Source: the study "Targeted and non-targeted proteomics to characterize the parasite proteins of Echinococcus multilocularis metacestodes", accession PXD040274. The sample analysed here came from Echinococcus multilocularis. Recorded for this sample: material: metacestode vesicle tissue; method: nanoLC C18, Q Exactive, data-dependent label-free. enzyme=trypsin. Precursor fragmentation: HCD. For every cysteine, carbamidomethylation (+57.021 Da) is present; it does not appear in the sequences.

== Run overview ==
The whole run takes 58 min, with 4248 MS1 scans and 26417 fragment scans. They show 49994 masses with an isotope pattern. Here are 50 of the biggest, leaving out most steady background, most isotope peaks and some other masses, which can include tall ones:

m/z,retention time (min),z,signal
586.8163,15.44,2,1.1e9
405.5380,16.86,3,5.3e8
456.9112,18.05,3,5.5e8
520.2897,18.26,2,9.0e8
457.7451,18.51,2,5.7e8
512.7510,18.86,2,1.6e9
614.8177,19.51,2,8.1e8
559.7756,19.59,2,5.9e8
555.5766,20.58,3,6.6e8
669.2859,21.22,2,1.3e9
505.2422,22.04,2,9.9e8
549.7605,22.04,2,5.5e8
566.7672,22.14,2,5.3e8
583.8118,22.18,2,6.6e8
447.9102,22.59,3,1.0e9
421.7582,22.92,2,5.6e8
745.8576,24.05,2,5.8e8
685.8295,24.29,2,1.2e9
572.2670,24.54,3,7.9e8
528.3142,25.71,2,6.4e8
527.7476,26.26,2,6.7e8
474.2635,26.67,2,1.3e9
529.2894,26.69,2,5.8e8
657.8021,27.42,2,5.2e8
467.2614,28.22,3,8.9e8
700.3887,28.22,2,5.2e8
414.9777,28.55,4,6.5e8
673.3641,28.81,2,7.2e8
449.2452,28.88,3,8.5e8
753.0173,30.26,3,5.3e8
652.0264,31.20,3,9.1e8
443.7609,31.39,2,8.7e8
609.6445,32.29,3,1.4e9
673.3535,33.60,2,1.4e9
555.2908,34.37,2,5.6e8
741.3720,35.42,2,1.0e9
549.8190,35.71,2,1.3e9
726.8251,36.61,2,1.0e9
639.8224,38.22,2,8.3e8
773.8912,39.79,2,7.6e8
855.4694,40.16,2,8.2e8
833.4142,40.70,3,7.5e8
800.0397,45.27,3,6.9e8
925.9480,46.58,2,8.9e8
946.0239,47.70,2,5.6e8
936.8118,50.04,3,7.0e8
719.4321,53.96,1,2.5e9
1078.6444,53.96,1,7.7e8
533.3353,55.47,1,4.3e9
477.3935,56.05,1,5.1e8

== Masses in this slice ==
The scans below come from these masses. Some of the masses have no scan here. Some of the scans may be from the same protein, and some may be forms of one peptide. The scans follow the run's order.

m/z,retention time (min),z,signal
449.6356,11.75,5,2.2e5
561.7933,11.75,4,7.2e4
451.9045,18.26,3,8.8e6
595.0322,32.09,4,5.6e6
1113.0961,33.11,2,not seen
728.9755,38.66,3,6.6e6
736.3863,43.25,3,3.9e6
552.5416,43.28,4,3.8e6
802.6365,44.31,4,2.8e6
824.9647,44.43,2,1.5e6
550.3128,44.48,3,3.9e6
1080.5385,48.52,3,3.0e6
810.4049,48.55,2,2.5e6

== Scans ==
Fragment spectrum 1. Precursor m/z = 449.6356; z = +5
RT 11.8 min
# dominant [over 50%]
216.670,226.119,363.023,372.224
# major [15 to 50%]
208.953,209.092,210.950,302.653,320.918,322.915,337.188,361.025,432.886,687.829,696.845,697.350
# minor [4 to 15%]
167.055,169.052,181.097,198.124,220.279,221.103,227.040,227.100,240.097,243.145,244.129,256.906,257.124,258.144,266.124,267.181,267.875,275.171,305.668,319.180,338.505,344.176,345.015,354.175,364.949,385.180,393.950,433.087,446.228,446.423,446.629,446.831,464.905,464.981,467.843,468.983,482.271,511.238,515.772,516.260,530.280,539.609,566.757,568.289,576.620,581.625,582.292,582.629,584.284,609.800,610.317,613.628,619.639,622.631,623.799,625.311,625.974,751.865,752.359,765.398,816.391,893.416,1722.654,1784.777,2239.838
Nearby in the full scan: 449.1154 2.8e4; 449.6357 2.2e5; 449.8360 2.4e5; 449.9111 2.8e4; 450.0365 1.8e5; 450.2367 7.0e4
Interpreted peaks:
y2 +QK	275.171
y3 +P	372.224
y6 +HQQ	765.398
y8(3+) +HQ	344.176
y9(2+) +H	584.284
y11(2+) +PQ	696.845
y11(3+)	464.905
y15(3+)	625.311
b2 +NK	243.145
b13(3+)	539.609
b14(3+) +Q	582.292
y2-NH3	258.144
y4-H2O	482.271
y12-NH3(2+)	752.359
y13-NH3(2+)	816.391
b2-NH3	226.119
b9-H2O(2+)	530.280
p-NH3(5+)	446.228
int(PQQ)	354.175
int(QQQ)	385.180
b14(3+) 13C	582.629
y11(2+) 13C	697.350
Likeliest peptide: NKKPQQQPQHHQHQQPQK, 99%
Source protein: FAR 17a AIG1 protein (EmuJ_001118000, A0A068YFS7)

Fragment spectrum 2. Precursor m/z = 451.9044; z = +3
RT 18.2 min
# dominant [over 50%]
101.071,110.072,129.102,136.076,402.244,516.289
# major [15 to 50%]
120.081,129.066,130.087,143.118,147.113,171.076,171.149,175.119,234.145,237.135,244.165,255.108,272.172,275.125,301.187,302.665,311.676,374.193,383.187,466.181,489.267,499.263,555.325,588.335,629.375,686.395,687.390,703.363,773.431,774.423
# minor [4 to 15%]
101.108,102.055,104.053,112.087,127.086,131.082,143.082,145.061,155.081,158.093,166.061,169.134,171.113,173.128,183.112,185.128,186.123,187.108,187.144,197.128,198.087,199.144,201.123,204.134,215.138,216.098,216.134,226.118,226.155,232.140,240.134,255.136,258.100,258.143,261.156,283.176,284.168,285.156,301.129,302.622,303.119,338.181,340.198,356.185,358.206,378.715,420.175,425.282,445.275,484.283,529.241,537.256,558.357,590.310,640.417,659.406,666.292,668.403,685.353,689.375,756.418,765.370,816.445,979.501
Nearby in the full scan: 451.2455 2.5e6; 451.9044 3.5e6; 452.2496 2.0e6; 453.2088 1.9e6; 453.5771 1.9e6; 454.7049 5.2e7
Interpreted peaks: no ion series assigned
Likeliest peptide: none found

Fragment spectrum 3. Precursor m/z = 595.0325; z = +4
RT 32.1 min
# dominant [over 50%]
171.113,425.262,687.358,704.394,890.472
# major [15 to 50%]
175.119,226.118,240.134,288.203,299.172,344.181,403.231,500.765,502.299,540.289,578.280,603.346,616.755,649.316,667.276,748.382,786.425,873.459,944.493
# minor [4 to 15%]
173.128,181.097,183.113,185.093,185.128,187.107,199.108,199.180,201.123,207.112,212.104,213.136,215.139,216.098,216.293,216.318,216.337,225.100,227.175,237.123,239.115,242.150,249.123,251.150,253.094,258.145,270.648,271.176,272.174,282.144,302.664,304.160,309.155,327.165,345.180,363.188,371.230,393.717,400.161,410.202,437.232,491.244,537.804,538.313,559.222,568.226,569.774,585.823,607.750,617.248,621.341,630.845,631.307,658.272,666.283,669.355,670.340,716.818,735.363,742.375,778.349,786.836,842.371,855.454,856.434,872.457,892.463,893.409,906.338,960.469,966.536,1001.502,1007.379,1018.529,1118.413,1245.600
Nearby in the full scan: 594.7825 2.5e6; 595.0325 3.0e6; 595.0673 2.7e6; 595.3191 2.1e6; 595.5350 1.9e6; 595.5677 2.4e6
Interpreted peaks:
y1 +R	175.119
y2 +I	288.203
y3 +H	425.262
y3(2+)	213.136
y4 +D	540.289
y4(2+)	270.648
y5 +F	687.358
y5(2+)	344.181
y6 +V	786.425
y6(2+)	393.717
y7 +S	873.459
y7(2+)	437.232
y8 +A	944.493
y13(2+)	742.375
b2 +TP	199.108
b3 +Q	327.165
b12(2+)	667.276
b13(2+) +V	716.818
y2-NH3	271.176
y7-H2O	855.454
y7-NH3	856.434
b2-H2O	181.097
b3-H2O	309.155
b4-H2O	410.202
b12-H2O(2+)	658.272
b15-H2O(2+)	786.836
a2	171.113
a3	299.172
int(SV)	187.107
int(DH-CO)	225.100
int(PQ)	226.118
int(HT)	239.115
int(VAS-H2O)	240.134
int(HI)	251.150
int(DH)	253.094
int(VAS)	258.145
int(FDH)	400.161
Likeliest peptide: TPQTYCAAHTSDVASVFDHIR at M+1, 99%
Source protein: Alpha (EmuJ_000295900, A0A068XZG5)

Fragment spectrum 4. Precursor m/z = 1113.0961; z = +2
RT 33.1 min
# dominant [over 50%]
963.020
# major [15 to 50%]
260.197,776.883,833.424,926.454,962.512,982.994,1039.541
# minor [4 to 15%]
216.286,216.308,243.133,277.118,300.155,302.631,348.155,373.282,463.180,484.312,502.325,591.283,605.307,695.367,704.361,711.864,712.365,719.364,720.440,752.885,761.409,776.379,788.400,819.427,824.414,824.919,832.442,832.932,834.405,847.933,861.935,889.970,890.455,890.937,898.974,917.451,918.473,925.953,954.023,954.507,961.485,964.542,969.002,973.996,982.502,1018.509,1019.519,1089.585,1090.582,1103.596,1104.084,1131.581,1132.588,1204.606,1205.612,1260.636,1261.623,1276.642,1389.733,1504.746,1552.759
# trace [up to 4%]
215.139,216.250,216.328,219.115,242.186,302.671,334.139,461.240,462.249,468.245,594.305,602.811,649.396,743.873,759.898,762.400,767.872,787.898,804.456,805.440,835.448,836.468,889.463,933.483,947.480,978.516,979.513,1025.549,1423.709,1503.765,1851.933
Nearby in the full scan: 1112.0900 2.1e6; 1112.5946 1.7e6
Interpreted peaks: no ion series assigned
Likeliest peptide: no peptide assigned
Some peaks fit a peptide that may have been co-isolated: IADPAHREQLEKDAFEILK, charge 2, m/z 1112.09; its peaks: y2 260.197, b3 300.155, y3 373.282, b5 468.245, y4 502.325, b6 605.307, y5 649.396, b7 761.409, b9 1018.509, b11 1260.636, b13 1503.765

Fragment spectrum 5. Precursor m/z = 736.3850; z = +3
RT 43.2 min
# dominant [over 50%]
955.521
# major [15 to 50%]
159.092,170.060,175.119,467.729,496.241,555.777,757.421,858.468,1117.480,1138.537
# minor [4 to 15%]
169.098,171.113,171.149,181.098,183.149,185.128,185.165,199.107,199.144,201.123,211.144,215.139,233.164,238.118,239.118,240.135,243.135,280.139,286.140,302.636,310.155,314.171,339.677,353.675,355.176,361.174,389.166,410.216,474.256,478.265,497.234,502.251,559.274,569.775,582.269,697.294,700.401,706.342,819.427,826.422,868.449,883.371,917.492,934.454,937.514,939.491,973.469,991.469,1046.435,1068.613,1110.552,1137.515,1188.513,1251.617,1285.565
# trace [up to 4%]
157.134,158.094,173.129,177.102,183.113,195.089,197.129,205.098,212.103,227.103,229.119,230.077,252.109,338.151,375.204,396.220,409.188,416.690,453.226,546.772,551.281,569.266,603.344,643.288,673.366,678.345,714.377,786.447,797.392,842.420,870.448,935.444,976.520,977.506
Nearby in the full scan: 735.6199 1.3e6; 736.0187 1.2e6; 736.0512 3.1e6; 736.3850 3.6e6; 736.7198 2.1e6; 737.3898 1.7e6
Interpreted peaks:
y1 +R	175.119
y5	603.344
y6 +P	700.401
y7 +G	757.421
y8 +T	858.468
y9 +P	955.521
y9(2+)	478.265
y10 +L	1068.613
b2 +HG	195.089
b3 +G	252.109
b4 +H	389.166
b5 +I	502.251
b6 +G	559.274
b6(2+)	280.139
b7 +F	706.342
b7(2+)	353.675
b8 +L	819.427
b8(2+)	410.216
b9 +D	934.454
b9(2+)	467.729
b10 +G	991.469
b10(2+)	496.241
b11 +F	1138.537
b11(2+)	569.775
b12 +L	1251.617
y1-NH3	158.094
y9-H2O	937.514
b10-H2O	973.469
a4	361.174
a5	474.256
a7	678.345
a11	1110.552
int(IG)	171.113
int(SL-CO)	173.129
int(GF-CO)	177.102
int(PT-H2O)	181.098
int(SL-H2O)	183.113
int(LP-CO)	183.149
int(PT)	199.107
int(SL)	201.123
int(GF)	205.098
int(LP)	211.144
int(LD)	229.119
int(LDG)	286.140
Likeliest peptide: HGGHIGFLDGFLPTGPSLLDR at M+1, 99%
Source protein: Alpha (EmuJ_000295900, A0A068XZG5)

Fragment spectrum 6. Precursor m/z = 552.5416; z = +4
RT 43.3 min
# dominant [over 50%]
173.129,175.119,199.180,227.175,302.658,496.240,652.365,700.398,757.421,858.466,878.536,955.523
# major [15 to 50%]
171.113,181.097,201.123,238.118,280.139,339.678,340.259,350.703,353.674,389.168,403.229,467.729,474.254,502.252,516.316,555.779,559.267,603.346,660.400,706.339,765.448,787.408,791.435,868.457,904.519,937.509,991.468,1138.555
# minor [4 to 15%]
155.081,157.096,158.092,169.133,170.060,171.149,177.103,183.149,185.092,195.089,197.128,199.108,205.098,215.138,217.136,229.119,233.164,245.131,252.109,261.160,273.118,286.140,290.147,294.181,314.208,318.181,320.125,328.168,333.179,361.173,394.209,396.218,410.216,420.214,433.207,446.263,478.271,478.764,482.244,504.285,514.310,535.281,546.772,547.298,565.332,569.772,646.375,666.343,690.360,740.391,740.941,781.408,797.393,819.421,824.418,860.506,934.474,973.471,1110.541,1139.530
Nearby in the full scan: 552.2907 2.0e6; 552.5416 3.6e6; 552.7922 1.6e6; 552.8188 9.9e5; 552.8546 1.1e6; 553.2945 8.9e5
Interpreted peaks:
y1 +R	175.119
y2 +D	290.147
y3 +L	403.229
y4 +L	516.316
y5 +S	603.346
y6 +P	700.398
y6(2+)	350.703
y7 +G	757.421
y8 +T	858.466
y9 +P	955.523
y9(2+)	478.271
y20(3+)	690.360
b2 +HG	195.089
b3 +G	252.109
b4 +H	389.168
b5 +I	502.252
b6 +G	559.267
b6(2+)	280.139
b7 +F	706.339
b7(2+)	353.674
b8 +L	819.421
b8(2+)	410.216
b9(2+) +D	467.729
b10 +G	991.468
b10(2+)	496.240
b11 +F	1138.555
b11(2+)	569.772
y1-NH3	158.092
y2-NH3	273.118
y7-NH3	740.391
y9-H2O	937.509
b10-H2O	973.471
a4	361.173
a5	474.254
a8	791.435
a11	1110.541
int(GP)	155.081
int(PS-CO)	157.096
int(IG)	171.113
int(SL-CO)	173.129
int(GF-CO)	177.103
int(PT-H2O)	181.097
int(PS)	185.092
int(PT)	199.108
int(LL-CO)	199.180
int(SL)	201.123
int(GF)	205.098
int(LL)	227.175
int(LD)	229.119
int(FL-CO)	233.164
int(FL)	261.160
int(LDG)	286.140
int(SLL)	314.208
int(IGF)	318.181
int(DGF)	320.125
int(GFLD)	433.207
Likeliest peptide: HGGHIGFLDGFLPTGPSLLDR at M+1, 99%
Source protein: Alpha (EmuJ_000295900, A0A068XZG5)

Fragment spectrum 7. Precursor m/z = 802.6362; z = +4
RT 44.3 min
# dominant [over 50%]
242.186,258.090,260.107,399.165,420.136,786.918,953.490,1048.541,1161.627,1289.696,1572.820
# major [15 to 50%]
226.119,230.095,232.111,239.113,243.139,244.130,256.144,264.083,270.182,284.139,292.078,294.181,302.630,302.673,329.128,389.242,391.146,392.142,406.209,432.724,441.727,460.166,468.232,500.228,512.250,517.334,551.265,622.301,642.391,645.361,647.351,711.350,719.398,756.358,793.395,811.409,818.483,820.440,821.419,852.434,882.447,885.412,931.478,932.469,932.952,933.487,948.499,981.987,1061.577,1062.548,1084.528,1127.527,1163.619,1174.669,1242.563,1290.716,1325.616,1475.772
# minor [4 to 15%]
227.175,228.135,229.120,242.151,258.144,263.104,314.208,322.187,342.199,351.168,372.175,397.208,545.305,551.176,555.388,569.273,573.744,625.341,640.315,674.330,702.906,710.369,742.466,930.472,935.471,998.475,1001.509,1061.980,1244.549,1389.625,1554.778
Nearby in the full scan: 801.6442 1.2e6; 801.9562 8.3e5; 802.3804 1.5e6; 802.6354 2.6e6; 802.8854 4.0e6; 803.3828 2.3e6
Interpreted peaks:
y3 +LEK	389.242
y4 +K	517.334
y6 +SD	719.398
y7 +T	820.440
y8 +Q	948.499
y9 +L	1061.577
y10 +L	1174.669
y11 +D	1289.696
y11(2+)	645.361
y12 +W	1475.772
y13 +P	1572.820
y13(2+)	786.918
y14(2+) +M	852.434
y15(2+) +C	932.469
y16(2+) +V	981.987
y18(2+) +MC	1127.527
b4	500.228
b6 +PL	710.369
b7 +T	811.409
b7(2+)	406.209
b8 +A	882.447
b8(2+)	441.727
b9 +A	953.490
b10 +M	1084.528
b11 +C	1244.549
y2-H2O	258.144
y8-H2O	930.472
y8-NH3	931.478
b2-NH3	226.119
b3-H2O	322.187
b7-H2O	793.395
b7-H2O(2+)	397.208
b8-H2O(2+)	432.724
b9-H2O	935.471
b12-H2O	1325.616
int(TAA)	244.130
int(MCV)	391.146
int(PWD)	399.165
int(CVC)	420.136
int(PWDL)	512.250
int(MCVC)	551.176
int(PCPLT)	569.273
int(PCPLTA)	640.315
Likeliest peptide: NKPCPLTAAMCVCMPWDLLQTSDKLEK at M+1, 99%
Source protein: Alpha (EmuJ_000295900, A0A068XZG5)

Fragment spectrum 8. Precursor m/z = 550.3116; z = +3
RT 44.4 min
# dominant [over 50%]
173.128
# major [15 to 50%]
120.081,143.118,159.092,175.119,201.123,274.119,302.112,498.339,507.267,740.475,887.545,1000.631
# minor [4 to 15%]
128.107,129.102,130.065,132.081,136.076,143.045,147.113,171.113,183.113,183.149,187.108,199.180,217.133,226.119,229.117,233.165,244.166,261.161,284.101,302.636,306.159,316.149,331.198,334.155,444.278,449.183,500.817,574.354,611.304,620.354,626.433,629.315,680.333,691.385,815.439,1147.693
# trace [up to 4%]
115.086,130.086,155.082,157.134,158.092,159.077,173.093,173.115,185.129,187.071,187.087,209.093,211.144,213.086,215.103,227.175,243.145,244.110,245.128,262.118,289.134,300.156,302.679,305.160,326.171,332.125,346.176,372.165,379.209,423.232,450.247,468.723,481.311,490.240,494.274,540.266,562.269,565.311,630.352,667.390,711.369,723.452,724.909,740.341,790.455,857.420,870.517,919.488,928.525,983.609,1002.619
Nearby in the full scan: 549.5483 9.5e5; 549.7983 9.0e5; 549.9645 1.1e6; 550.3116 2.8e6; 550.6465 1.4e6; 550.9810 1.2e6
Interpreted peaks:
y1 +R	175.119
y4 +PLI	498.339
y5 +K	626.433
y6 +N	740.475
y7 +F	887.545
y7(2+)	444.278
y8 +L	1000.631
y8(2+)	500.817
y9 +F	1147.693
y9(2+)	574.354
y10(2+) +W	667.390
y11(2+) +D	724.909
b2 +SL	201.123
b3 +D	316.149
y1-NH3	158.092
y4-NH3	481.311
y6-NH3	723.452
y7-NH3	870.517
y8-NH3	983.609
b2-H2O	183.113
a2	173.128
int(PL-CO)	183.149
int(LI-CO)	199.180
int(PL)	211.144
int(LI)	227.175
int(LD)	229.117
int(FL-CO)	233.165
int(NK)	243.145
int(FL)	261.161
int(FN)	262.118
int(DW-CO)	274.119
int(DW)	302.112
int(WF-CO)	306.159
int(WF)	334.155
int(DWF)	449.183
int(LDWF)	562.269
imm(F)	120.081
imm(W)	159.092
Likeliest peptide: SLDWFLFNKPLIR, 99%
Source protein: Alpha (EmuJ_000295900, A0A068XZG5)

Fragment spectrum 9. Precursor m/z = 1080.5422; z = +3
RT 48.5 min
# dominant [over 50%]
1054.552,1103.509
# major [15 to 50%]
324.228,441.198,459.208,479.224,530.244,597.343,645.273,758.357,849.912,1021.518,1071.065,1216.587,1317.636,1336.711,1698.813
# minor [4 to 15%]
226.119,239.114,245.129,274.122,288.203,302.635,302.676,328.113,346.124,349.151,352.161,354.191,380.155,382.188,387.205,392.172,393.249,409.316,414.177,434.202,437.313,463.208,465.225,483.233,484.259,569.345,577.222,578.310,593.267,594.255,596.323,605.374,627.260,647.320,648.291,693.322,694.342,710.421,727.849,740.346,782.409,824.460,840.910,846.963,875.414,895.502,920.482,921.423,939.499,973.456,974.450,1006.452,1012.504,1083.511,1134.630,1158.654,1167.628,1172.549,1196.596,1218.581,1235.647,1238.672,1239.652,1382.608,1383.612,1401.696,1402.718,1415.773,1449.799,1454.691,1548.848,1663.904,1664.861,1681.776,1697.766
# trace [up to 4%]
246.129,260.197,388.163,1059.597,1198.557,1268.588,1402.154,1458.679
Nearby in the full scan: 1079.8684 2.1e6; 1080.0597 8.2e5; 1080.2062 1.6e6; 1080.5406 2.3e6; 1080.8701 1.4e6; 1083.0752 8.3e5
Interpreted peaks:
y3 +GCR	392.172
y4 +A	463.208
y6 +NA	648.291
y9 +GAV	875.414
y10 +M	1006.452
y11 +P	1103.509
y12 +L	1216.587
y13 +T	1317.636
y14 +H	1454.691
y14(2+)	727.849
y16 +PF	1698.813
y16(2+)	849.912
y19(2+) +PFV	1021.518
b3 +IPI	324.228
b4 +L	437.313
b5 +C	597.343
b6 +L	710.421
b7 +N	824.460
b8 +A	895.502
b11 +ADD	1196.596
y16-NH3	1681.776
y16-H2O(2+)	840.910
y19-H2O(2+)	1012.504
y23-H2O(2+)	1198.557
a4	409.316
a5	569.345
int(DDP)	328.113
int(PFH)	382.188
int(ILC)	387.205
int(CLN)	388.163
int(PFHT)	483.233
int(PILC)	484.259
Likeliest peptide: IPILCLNAADDPFVPFHTLPMGAVNAAGCR at M+2, 99%
Source protein: Alpha (EmuJ_000295900, A0A068XZG5)

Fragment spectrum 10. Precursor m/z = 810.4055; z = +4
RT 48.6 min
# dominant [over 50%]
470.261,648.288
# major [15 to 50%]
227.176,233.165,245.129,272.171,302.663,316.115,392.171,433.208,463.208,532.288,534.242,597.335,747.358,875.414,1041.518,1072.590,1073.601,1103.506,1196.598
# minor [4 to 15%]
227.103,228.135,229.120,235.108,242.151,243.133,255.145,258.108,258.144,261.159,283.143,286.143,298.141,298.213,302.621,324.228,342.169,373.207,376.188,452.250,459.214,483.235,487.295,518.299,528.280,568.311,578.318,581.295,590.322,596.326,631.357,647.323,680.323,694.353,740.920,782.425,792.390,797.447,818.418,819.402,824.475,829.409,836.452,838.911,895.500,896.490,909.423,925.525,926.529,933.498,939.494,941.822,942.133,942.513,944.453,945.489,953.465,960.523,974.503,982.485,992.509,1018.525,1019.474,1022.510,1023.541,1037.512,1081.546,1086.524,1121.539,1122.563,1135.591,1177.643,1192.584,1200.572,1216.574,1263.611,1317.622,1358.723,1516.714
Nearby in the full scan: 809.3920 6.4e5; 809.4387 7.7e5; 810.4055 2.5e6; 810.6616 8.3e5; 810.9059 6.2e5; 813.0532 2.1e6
Interpreted peaks:
y3 +GCR	392.171
y4 +A	463.208
y5 +A	534.242
y6 +N	648.288
y7 +V	747.358
y9 +GA	875.414
y11 +PM	1103.506
y12 +L	1216.574
y13 +T	1317.622
b3 +IPI	324.228
b5 +LC	597.335
b7 +LN	824.475
b8 +A	895.500
b11 +ADD	1196.598
y15-H2O(2+)	792.390
int(GAV)	228.135
int(AAD)	258.108
int(PFHT)	483.235
Likeliest peptide: IPILCLNAADDPFVPFHTLPMGAVNAAGCR at M+1, 90%
Source protein: Alpha (EmuJ_000295900, A0A068XZG5)

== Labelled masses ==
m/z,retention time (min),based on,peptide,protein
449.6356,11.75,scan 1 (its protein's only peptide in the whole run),NKKPQQQPQHHQHQQPQK,FAR 17a AIG1 protein (A0A068YFS7) (rests on one peptide)
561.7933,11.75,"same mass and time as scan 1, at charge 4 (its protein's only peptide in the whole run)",NKKPQQQPQHHQHQQPQK,FAR 17a AIG1 protein (A0A068YFS7) (rests on one peptide)
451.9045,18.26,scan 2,unlabelled,-
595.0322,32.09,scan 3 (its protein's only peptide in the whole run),TPQTYCAAHTSDVASVFDHIR at M+1,Alpha (A0A068XZG5) (rests on one peptide)
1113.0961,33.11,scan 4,unlabelled,-
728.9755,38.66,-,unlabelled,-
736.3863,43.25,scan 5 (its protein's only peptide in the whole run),HGGHIGFLDGFLPTGPSLLDR at M+1,Alpha (A0A068XZG5) (rests on one peptide)
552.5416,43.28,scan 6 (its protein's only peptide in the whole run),HGGHIGFLDGFLPTGPSLLDR at M+1,Alpha (A0A068XZG5) (rests on one peptide)
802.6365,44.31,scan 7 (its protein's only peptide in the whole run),NKPCPLTAAMCVCMPWDLLQTSDKLEK at M+1,Alpha (A0A068XZG5) (rests on one peptide)
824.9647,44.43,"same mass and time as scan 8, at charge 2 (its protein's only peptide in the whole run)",SLDWFLFNKPLIR,Alpha (A0A068XZG5) (rests on one peptide)
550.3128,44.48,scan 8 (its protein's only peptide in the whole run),SLDWFLFNKPLIR,Alpha (A0A068XZG5) (rests on one peptide)
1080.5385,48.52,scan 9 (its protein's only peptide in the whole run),IPILCLNAADDPFVPFHTLPMGAVNAAGCR at M+2,Alpha (A0A068XZG5) (rests on one peptide)
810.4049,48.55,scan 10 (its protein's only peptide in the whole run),IPILCLNAADDPFVPFHTLPMGAVNAAGCR at M+1,Alpha (A0A068XZG5) (rests on one peptide)

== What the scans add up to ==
- Scans 3, 5, 6, 7, 8, 9 and 10: 5 peptides of Alpha (EmuJ_000295900, A0A068XZG5). These scans cover residues 163-183, 215-254, 317-346 and 354-374 of its 425 residues.